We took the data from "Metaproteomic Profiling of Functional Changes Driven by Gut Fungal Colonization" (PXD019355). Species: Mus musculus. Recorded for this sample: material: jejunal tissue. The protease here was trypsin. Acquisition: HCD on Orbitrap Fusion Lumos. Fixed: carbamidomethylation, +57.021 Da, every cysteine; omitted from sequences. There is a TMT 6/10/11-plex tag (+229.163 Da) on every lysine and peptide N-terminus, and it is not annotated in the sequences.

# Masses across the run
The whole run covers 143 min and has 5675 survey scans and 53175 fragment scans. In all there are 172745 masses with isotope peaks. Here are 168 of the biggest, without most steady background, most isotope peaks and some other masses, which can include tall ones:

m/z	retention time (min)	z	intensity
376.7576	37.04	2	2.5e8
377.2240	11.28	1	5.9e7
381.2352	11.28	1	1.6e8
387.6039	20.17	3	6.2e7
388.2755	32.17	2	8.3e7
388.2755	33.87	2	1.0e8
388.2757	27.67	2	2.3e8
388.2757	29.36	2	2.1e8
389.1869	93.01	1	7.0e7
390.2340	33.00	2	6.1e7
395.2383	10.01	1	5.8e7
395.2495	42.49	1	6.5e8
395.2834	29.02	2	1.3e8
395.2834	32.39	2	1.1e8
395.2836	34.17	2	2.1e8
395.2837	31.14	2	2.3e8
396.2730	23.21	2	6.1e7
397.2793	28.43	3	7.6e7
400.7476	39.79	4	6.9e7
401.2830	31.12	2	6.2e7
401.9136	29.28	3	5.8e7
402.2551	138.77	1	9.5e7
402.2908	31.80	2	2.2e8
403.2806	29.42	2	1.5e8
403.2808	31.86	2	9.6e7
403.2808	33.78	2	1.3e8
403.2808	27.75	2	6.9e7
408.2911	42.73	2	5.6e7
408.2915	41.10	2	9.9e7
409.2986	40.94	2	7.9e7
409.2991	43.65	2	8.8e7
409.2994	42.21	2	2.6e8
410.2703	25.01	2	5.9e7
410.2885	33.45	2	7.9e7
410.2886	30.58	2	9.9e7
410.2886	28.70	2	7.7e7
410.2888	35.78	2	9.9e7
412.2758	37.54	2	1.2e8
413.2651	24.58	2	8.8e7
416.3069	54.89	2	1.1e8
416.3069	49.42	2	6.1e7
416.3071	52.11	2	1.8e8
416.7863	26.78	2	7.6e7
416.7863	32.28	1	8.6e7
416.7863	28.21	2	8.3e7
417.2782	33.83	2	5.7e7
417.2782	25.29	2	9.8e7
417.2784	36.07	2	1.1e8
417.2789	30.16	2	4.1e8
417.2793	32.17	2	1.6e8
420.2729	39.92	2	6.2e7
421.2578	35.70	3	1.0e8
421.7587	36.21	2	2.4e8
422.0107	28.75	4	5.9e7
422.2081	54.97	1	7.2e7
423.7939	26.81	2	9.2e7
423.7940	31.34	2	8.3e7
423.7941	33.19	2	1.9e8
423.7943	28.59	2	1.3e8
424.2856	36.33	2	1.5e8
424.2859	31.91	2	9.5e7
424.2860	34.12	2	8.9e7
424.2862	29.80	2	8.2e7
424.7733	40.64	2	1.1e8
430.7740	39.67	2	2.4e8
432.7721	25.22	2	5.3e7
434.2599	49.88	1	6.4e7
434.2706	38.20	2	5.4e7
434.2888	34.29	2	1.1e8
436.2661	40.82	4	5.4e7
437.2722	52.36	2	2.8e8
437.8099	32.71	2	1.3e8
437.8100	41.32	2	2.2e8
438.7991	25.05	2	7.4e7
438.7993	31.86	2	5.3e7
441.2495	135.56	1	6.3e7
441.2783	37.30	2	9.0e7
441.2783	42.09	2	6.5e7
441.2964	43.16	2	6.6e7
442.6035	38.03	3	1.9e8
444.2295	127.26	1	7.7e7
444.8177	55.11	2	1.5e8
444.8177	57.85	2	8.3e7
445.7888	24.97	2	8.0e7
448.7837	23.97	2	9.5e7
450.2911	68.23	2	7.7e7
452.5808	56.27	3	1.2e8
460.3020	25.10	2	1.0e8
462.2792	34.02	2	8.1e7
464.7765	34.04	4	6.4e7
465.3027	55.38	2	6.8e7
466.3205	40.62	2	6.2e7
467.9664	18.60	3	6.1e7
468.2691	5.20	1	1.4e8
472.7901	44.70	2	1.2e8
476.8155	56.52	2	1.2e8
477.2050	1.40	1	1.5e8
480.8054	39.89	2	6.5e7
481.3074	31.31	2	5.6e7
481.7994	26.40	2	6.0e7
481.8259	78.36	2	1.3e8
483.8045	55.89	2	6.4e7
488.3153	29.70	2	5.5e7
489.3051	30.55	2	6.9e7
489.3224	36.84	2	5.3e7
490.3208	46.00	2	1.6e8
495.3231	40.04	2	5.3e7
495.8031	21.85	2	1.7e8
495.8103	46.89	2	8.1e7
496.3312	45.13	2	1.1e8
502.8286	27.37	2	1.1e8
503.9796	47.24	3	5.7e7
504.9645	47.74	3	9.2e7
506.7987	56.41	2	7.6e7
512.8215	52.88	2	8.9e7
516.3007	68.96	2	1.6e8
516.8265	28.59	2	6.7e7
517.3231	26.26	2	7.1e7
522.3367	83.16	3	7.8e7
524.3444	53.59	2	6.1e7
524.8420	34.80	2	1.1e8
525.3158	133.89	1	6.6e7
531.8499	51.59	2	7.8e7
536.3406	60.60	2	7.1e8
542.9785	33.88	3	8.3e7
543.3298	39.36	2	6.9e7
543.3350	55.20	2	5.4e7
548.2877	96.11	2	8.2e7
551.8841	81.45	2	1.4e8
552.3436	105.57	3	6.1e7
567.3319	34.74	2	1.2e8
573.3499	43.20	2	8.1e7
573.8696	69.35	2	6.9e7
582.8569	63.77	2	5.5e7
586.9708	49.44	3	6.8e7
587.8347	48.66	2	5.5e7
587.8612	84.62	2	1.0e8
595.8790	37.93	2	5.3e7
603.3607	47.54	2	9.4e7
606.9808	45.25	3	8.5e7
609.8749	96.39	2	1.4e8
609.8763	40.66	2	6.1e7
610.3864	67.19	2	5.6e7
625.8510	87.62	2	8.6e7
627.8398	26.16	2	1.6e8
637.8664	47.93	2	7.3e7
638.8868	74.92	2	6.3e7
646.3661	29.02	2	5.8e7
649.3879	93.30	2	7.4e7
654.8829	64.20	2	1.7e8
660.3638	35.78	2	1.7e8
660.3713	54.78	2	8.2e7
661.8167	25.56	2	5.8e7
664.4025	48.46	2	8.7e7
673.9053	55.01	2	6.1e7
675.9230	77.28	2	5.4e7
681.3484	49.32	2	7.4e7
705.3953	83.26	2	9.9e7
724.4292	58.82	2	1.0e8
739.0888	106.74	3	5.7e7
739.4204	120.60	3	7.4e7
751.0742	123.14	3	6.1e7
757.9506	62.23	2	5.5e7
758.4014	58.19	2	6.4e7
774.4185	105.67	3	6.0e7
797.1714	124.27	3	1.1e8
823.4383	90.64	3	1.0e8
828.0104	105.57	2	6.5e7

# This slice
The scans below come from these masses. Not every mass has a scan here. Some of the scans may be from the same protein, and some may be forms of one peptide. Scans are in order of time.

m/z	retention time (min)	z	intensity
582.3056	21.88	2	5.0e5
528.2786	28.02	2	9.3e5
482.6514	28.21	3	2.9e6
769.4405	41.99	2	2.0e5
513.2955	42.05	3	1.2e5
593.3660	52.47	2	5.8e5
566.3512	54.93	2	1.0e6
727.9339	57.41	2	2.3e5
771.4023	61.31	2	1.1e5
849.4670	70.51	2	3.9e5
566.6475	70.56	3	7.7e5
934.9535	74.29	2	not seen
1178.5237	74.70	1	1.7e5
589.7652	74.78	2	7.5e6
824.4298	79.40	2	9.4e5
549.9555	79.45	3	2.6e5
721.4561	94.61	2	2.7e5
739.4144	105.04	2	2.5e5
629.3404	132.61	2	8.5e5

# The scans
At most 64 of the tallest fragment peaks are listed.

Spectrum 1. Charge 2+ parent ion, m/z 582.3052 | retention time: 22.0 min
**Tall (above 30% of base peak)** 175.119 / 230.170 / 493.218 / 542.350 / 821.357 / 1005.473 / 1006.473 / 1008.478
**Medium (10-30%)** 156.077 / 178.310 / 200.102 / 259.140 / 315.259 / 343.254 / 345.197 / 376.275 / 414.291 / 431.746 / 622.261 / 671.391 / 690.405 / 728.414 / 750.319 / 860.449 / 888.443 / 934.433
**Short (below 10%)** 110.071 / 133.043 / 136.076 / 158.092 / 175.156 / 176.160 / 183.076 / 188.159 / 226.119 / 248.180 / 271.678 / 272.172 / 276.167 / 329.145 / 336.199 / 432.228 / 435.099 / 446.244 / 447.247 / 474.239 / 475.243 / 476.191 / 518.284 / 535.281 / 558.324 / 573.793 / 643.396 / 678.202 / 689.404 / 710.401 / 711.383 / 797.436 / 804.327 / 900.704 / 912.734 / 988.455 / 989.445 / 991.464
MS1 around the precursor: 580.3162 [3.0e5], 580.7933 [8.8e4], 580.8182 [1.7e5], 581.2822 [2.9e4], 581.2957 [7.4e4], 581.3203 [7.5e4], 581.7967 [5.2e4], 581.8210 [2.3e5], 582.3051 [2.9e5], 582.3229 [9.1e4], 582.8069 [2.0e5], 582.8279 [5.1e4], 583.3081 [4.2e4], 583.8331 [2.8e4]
Ranked matches:
1. LAQEGCTR (99%)
Protein: Cysteine and histidine-rich domain-containing protein 1 (Chordc1, Q9D1P4)
Peak assignments: y1 at 175.119; y2 at 276.167; y4 at 493.218; y5 at 622.261; y6 at 750.319; y7 at 821.357; b1 at 343.254; b2 at 414.291; b3 at 542.350; b4 at 671.391; b5 at 728.414; b6 at 888.443; y1-17 at 158.092; y2-17 at 259.140; y4-17 at 476.191; y7-17 at 804.327; b5-18 at 710.401; b5-17 at 711.383; a1 at 315.259; a4 at 643.396; a6 at 860.449; prec-17^2 at 573.793; internal AQE at 329.145; imm C(cam) at 133.043; tag ion at 230.170

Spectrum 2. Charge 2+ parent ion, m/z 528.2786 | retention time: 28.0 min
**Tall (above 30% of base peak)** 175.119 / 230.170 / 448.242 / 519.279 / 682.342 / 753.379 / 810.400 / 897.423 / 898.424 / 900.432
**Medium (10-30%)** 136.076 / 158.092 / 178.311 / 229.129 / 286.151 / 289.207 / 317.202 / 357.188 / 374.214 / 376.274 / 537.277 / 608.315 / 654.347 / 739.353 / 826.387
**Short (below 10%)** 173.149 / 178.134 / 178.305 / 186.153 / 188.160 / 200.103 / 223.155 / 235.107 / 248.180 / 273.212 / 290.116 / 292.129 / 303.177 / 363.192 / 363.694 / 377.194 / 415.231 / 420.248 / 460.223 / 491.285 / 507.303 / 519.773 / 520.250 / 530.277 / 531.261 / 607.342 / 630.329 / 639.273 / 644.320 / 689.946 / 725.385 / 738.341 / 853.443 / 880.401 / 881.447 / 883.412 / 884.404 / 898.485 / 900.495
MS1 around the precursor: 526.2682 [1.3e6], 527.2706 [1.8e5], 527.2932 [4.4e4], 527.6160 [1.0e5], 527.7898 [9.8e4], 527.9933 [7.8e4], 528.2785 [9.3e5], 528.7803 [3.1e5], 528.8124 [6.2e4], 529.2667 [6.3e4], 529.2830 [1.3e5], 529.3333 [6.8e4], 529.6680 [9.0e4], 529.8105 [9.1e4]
Ranked matches:
1. SMAYAGAR (99%)
Protein: Malate dehydrogenase, mitochondrial (Mdh2, P08249)
Peak assignments: y1 at 175.119; y3 at 303.177; y4 at 374.214; y5 at 537.277; y6 at 608.315; y7 at 739.353; b1 at 317.202; b2 at 448.242; b3 at 519.279; b4 at 682.342; b5 at 753.379; b6 at 810.400; y1-17 at 158.092; y2-17 at 229.129; y3-17 at 286.151; y4-17 at 357.188; y5-17 at 520.250; a1 at 289.207; a2 at 420.248; a3 at 491.285; a4 at 654.347; a5 at 725.385; internal AGA at 200.103; internal AY at 235.107; internal YAG at 292.129; imm Y at 136.076; tag ion at 230.170

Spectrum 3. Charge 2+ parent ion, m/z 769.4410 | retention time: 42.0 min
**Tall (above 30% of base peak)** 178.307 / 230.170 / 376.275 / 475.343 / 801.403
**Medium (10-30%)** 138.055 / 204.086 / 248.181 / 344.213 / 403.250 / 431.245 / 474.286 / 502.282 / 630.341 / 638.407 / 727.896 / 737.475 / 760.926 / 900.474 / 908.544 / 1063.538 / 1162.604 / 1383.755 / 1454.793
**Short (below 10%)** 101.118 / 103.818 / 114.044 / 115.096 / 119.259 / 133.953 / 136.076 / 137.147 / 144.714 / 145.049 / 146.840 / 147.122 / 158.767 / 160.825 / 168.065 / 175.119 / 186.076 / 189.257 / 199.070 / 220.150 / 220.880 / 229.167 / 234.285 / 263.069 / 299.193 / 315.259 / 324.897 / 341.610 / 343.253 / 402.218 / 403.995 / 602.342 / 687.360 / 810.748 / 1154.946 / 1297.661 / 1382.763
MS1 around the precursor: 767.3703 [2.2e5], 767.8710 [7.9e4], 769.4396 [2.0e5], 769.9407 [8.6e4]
Ranked matches:
1. NSAQGNVYVK (99%)
Protein: RNA-binding protein 39 (Rbm39, Q8VH51)
Peak assignments: y1 at 376.275; y2 at 475.343; y3 at 638.407; y4 at 737.475; y6 at 908.544; b1 at 344.213; b2 at 431.245; b3 at 502.282; b4 at 630.341; b5 at 687.360; b6 at 801.403; b7 at 900.474; b8 at 1063.538; b9 at 1162.604; a2 at 403.250; a3 at 474.286; a4 at 602.342; prec-17^2 at 760.926; imm Y at 136.076; tag ion at 230.170

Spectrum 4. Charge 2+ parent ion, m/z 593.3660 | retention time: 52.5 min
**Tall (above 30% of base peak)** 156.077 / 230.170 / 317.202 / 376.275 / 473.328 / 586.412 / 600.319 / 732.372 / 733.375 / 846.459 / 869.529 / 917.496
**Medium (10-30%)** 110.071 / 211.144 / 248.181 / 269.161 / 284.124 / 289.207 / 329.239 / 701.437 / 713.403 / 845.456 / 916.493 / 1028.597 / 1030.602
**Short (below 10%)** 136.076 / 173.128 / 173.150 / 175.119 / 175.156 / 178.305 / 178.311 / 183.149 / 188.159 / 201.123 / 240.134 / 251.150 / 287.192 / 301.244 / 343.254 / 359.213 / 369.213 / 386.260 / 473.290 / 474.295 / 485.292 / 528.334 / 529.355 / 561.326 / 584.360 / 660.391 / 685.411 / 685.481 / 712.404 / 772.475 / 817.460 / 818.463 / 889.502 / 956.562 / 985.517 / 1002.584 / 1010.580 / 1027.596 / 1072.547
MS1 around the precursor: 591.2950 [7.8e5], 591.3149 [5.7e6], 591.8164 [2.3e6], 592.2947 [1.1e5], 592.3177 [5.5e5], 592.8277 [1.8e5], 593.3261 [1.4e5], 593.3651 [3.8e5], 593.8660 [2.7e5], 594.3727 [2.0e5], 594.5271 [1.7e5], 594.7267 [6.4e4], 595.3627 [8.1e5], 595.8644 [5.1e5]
Ranked matches:
1. SPADLPK (99%)
Protein: Cathepsin Z (Ctsz, Q9WUU7)
Peak assignments: y1 at 376.275; y2 at 473.328; y3 at 586.412; y4 at 701.437; y5 at 772.475; y6 at 869.529; b1 at 317.202; b3 at 485.292; b4 at 600.319; b5 at 713.403; a1 at 289.207; a2 at 386.260; a5 at 685.411; prec-18^2 at 584.360; internal PAD at 284.124; tag ion at 230.170

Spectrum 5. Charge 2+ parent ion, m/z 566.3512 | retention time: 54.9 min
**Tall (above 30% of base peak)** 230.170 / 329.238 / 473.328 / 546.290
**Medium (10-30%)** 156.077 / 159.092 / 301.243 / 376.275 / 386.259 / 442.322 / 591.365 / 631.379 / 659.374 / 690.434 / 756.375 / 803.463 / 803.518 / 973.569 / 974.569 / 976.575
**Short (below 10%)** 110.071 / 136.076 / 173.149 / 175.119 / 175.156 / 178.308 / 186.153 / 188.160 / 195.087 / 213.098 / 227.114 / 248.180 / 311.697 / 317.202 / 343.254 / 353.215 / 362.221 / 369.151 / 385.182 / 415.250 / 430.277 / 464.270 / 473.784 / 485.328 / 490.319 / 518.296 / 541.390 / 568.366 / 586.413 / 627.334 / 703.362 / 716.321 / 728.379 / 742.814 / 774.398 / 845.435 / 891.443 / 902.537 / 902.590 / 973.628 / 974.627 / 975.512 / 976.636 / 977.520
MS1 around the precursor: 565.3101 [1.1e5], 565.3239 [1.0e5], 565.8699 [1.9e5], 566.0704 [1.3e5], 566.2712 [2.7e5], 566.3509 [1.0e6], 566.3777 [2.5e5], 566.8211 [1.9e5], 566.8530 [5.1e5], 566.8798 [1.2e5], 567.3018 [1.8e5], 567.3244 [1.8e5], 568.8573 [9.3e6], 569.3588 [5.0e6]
Ranked matches: not identified

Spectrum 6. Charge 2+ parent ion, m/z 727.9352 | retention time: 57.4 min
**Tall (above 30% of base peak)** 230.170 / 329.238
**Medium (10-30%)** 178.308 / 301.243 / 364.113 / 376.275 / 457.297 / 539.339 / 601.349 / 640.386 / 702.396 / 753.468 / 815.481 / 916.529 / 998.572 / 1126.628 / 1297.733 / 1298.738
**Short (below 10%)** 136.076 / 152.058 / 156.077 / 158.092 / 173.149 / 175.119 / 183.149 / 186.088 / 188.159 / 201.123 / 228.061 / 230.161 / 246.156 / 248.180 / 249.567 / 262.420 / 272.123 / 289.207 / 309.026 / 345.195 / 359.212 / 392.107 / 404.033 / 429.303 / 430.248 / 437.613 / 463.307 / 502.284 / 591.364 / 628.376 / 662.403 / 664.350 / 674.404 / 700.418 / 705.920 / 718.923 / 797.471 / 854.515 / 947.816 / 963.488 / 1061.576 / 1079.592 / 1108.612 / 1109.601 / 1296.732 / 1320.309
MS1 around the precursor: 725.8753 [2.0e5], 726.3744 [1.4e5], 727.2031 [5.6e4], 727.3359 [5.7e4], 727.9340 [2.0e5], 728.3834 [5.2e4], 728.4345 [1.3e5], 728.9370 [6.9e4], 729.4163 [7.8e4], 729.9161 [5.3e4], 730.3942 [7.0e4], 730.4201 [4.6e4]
Ranked matches:
1. VQGSTLTYK (99%)
Protein: Mth938 domain-containing protein (Aamdc, Q8R0P4)
Peak assignments: y1 at 376.275; y2 at 539.339; y3 at 640.386; y4 at 753.468; y5 at 854.515; y7 at 998.572; y8 at 1126.628; b1 at 329.238; b2 at 457.297; b4 at 601.349; b5 at 702.396; b6 at 815.481; b7 at 916.529; b8 at 1079.592; y8-18 at 1108.612; y8-17 at 1109.601; b6-18 at 797.471; b8-18 at 1061.576; a1 at 301.243; a2 at 429.303; a5 at 674.404; prec-18^2 at 718.923; internal QG-28 at 158.092; internal QG at 186.088; imm Y at 136.076; tag ion at 230.170

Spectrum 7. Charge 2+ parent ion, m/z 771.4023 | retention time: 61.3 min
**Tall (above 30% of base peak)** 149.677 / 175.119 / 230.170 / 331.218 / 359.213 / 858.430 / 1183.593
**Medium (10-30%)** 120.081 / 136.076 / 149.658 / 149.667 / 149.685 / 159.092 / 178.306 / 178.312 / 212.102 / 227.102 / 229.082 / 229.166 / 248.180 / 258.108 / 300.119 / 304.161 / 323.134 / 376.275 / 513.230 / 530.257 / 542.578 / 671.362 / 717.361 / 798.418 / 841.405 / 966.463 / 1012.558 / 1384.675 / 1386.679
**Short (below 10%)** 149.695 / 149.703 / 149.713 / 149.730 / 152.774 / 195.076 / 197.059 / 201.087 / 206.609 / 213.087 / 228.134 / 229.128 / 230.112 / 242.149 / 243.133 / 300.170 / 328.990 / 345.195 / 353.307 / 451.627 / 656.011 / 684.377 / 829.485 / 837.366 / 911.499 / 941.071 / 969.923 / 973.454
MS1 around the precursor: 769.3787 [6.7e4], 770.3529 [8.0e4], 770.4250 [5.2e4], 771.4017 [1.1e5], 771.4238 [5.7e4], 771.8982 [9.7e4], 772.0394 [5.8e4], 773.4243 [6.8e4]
Ranked matches:
1. EPIDNLTPEER (99%)
Protein: RNA-binding protein 39 (Rbm39, Q8VH51)
Peak assignments: y1 at 175.119; y2 at 304.161; y4 at 530.257; y7 at 858.430; y8 at 973.454; y10 at 1183.593; b1 at 359.213; b4 at 684.377; b5 at 798.418; b6 at 911.499; b7 at 1012.558; y4-17 at 513.230; y7-17 at 841.405; a1 at 331.218; tag ion at 230.170

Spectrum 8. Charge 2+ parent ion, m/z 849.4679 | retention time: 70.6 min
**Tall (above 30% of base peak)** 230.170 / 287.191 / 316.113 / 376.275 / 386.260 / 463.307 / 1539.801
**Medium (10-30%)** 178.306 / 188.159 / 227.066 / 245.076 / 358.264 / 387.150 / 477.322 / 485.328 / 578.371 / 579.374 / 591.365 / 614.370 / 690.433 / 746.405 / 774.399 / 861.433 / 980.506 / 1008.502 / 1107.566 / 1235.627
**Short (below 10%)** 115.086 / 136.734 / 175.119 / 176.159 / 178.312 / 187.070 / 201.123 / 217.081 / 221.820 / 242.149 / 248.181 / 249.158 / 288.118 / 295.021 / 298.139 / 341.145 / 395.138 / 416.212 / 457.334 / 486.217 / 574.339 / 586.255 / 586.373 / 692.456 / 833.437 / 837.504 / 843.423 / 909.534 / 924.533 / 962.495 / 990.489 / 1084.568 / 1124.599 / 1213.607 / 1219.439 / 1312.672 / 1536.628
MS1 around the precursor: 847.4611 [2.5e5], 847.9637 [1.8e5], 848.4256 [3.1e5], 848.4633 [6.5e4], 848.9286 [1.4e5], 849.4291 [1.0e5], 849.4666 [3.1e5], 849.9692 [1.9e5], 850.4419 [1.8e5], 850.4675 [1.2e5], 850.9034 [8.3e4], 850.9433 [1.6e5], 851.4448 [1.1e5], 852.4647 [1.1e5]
Ranked matches:
1. GVVECSFVQSK (99%)
Protein: Malate dehydrogenase, mitochondrial (Mdh2, P08249)
Peak assignments: y1 at 376.275; y2 at 463.307; y3 at 591.365; y4 at 690.433; y5 at 837.504; y6 at 924.533; y7 at 1084.568; y8 at 1213.607; y9 at 1312.672; b1 at 287.191; b2 at 386.260; b3 at 485.328; b4 at 614.370; b5 at 774.399; b6 at 861.433; b7 at 1008.502; b8 at 1107.566; b9 at 1235.627; y3-17 at 574.339; b6-18 at 843.423; b7-18 at 990.489; a2 at 358.264; a3 at 457.334; a4 at 586.373; a5 at 746.405; a6 at 833.437; a7 at 980.506; internal CSF at 395.138; tag ion at 230.170

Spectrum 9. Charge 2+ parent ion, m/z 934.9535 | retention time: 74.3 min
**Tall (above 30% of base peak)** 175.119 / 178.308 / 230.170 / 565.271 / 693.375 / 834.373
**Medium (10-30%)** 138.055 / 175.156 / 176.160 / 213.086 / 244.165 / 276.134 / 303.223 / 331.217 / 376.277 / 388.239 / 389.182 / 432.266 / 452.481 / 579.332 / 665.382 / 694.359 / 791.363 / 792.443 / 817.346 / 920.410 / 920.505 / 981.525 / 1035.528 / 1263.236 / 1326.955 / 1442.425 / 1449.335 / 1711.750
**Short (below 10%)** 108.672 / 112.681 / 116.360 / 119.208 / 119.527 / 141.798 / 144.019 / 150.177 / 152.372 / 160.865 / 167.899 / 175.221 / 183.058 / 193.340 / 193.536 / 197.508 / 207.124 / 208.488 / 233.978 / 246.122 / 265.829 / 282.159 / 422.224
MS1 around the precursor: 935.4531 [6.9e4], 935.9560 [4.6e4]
Ranked matches:
1. TTFNVQDGPDFQDR (99%)
Protein: Thioredoxin, mitochondrial (Txn2, P97493)
Peak assignments: y1 at 175.119; y4 at 565.271; y7 at 834.373; b1 at 331.217; b2 at 432.266; b3 at 579.332; b4 at 693.375; b5 at 792.443; b6 at 920.505; b7 at 1035.528; y7-17 at 817.346; a1 at 303.223; a4 at 665.382; internal PD at 213.086; internal FQ at 276.134; tag ion at 230.170

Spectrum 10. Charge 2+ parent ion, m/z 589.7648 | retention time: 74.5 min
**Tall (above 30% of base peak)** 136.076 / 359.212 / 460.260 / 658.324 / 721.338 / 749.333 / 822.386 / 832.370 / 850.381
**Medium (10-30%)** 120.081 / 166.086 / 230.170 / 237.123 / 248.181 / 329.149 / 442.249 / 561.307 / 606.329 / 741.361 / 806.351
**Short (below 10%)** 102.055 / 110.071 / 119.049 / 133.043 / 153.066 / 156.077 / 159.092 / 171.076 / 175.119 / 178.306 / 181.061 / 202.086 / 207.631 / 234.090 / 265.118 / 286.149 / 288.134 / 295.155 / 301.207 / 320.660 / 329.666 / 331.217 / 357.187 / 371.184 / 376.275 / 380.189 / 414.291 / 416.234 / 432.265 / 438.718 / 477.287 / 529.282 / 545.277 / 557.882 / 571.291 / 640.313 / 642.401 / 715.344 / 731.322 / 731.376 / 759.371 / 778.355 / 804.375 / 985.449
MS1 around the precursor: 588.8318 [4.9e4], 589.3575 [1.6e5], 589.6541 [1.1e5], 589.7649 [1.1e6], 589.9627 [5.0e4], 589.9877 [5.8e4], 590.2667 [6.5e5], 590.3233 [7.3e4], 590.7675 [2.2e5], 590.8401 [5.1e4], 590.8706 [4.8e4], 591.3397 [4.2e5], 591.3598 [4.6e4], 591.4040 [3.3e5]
Ranked matches:
1. ETECTYF (95%)
Protein: Malate dehydrogenase, mitochondrial (Mdh2, P08249)
Peak assignments: y1 at 166.086; y2 at 329.149; b1 at 359.212; b2 at 460.260; b4 at 749.333; b5 at 850.381; b2-18 at 442.249; b3-18 at 571.291; b4-18 at 731.322; b5-18 at 832.370; a1 at 331.217; a2 at 432.265; a3 at 561.307; a4 at 721.338; a5 at 822.386; internal TY-28 at 237.123; internal TY at 265.118; imm E at 102.055; imm F at 120.081; imm C(cam) at 133.043; imm Y at 136.076; tag ion at 230.170

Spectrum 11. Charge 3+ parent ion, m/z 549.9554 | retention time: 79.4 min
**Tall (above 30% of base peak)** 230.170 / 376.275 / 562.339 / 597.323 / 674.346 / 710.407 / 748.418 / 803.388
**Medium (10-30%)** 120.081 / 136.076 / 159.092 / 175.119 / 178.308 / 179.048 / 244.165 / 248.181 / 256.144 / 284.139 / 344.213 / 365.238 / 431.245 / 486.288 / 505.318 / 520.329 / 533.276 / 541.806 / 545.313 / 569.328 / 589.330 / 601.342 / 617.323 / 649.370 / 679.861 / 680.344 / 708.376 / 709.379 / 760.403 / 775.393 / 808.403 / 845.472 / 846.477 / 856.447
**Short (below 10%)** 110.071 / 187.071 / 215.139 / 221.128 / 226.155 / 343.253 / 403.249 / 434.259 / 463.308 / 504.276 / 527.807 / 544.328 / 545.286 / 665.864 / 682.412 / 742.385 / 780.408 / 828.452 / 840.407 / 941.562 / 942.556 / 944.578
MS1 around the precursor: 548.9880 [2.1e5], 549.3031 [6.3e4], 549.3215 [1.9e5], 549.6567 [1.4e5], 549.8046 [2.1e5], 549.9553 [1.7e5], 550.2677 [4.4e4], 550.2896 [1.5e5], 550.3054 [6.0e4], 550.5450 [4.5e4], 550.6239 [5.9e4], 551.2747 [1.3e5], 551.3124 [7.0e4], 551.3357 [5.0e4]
Ranked matches:
1. NSWGEPWGEK (99%)
Protein: Cathepsin Z (Ctsz, Q9WUU7)
Peak assignments: y1 at 376.275; y2 at 505.318; y3 at 562.339; y4 at 748.418; y5 at 845.472; b1 at 344.213; b2 at 431.245; b3 at 617.323; b4 at 674.346; b5 at 803.388; y3-18 at 544.328; y3-17 at 545.313; y5-17 at 828.452; a2 at 403.249; a3 at 589.330; a5 at 775.393; imm W at 159.092; tag ion at 230.170

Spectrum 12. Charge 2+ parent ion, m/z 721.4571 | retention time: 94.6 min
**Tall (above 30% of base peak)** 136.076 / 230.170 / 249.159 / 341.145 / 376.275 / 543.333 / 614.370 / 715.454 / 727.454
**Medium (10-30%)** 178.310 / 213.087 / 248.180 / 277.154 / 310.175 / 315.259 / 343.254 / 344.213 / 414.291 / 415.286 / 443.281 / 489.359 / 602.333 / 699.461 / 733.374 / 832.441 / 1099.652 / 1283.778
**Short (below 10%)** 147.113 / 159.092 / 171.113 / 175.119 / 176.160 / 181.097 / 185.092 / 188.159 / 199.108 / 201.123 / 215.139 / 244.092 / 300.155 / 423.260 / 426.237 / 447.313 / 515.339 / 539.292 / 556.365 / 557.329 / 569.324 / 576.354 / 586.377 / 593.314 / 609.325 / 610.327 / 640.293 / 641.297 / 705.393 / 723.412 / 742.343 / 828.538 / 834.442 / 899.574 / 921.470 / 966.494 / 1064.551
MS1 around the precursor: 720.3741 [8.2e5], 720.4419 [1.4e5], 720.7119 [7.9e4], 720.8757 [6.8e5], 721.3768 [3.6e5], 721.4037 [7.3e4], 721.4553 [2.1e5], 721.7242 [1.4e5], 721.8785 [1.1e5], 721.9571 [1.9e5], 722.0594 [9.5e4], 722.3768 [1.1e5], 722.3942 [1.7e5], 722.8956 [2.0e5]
Ranked matches:
1. IAEAIPELK (99%)
Protein: Malate dehydrogenase, mitochondrial (Mdh2, P08249)
Peak assignments: y1 at 376.275; y2 at 489.359; y4 at 715.454; y5 at 828.538; y6 at 899.574; y8 at 1099.652; b1 at 343.254; b2 at 414.291; b3 at 543.333; b4 at 614.370; b5 at 727.454; a1 at 315.259; a3 at 515.339; a4 at 586.377; a5 at 699.461; tag ion at 230.170

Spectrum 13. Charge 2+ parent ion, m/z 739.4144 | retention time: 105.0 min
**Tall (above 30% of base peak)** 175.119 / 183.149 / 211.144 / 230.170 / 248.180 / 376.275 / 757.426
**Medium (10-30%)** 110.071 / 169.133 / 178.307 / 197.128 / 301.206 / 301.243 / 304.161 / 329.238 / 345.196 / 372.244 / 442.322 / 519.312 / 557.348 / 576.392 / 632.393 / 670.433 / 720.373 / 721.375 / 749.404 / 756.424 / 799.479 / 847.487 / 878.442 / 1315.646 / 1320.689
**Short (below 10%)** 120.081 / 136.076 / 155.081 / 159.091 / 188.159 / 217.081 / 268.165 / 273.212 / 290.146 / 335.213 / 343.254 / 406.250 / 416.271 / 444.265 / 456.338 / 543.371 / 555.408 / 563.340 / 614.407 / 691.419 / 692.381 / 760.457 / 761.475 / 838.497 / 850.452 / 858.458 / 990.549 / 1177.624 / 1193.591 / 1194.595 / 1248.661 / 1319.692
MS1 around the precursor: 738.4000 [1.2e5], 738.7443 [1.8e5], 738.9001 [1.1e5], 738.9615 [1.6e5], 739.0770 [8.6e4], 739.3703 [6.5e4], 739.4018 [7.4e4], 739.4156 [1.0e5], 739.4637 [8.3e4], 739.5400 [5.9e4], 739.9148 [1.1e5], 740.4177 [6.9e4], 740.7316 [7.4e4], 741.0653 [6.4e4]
Ranked matches:
1. AAFLQSLVEDR (99%)
Protein: Protein transport protein Sec24A (Sec24a, Q3U2P1)
Peak assignments: y1 at 175.119; y2 at 290.146; y10 at 1177.624; b1 at 301.206; b2 at 372.244; b3 at 519.312; b4 at 632.393; b5 at 760.457; b6 at 847.487; a1 at 273.212; imm F at 120.081; tag ion at 230.170

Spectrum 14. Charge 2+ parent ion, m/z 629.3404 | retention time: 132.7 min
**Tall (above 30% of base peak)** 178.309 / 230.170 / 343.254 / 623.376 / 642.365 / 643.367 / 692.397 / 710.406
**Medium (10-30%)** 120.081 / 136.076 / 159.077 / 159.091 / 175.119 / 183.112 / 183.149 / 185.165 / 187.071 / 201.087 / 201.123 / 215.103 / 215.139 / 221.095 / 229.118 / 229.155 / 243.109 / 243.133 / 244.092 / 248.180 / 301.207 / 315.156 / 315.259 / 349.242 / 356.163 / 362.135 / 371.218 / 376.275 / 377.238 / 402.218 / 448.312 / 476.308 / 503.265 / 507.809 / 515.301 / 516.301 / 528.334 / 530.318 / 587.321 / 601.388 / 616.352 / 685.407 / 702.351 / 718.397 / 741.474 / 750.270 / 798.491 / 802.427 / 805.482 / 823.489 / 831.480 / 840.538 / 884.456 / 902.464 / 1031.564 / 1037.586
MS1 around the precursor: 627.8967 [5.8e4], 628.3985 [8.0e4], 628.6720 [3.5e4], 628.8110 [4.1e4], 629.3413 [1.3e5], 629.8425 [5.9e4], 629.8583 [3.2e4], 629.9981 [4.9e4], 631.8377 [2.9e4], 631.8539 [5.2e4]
Ranked matches:
1. FVFSLVDAM (99%)
Protein: Malate dehydrogenase, mitochondrial (Mdh2, P08249)
Peak assignments: y2 at 221.095; b1 at 377.238; b2 at 476.308; b3 at 623.376; b4 at 710.406; b5 at 823.489; b7 at 1037.586; b4-18 at 692.397; b5-18 at 805.482; a1 at 349.242; a2 at 448.312; imm F at 120.081; tag ion at 230.170

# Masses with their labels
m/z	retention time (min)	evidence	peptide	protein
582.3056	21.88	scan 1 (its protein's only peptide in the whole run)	LAQEGCTR	Chordc1 (rests on one peptide)
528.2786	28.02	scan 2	SMAYAGAR	Mdh2
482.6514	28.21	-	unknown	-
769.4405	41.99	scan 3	NSAQGNVYVK	Rbm39
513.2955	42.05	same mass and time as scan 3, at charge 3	NSAQGNVYVK	Rbm39
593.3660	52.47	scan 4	SPADLPK	Ctsz
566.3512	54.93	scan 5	unknown	-
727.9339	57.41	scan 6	VQGSTLTYK	Aamdc
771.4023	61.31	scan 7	EPIDNLTPEER	Rbm39
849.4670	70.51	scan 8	GVVECSFVQSK	Mdh2
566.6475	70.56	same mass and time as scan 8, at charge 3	GVVECSFVQSK	Mdh2
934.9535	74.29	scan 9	TTFNVQDGPDFQDR	Txn2
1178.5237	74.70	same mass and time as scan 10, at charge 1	ETECTYF	Mdh2
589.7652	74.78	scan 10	ETECTYF	Mdh2
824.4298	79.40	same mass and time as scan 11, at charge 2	NSWGEPWGEK	Ctsz
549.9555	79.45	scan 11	NSWGEPWGEK	Ctsz
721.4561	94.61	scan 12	IAEAIPELK	Mdh2
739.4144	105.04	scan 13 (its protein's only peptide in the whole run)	AAFLQSLVEDR	Sec24a (rests on one peptide)
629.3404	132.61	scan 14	FVFSLVDAM	Mdh2

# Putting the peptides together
- Scans 2, 8, 10, 12 and 14: 5 peptides of Malate dehydrogenase, mitochondrial (Mdh2, P08249). These scans cover residues 250-266, 271-288 and 316-324 of its 338 residues.
- Scans 3 and 7: 2 peptides of RNA-binding protein 39 (Rbm39, Q8VH51). These scans cover residues 140-150 and 468-477 of its 530 residues.
- Scans 4 and 11: 2 peptides of Cathepsin Z (Ctsz, Q9WUU7). These scans cover residues 60-66 and 264-273 of its 306 residues.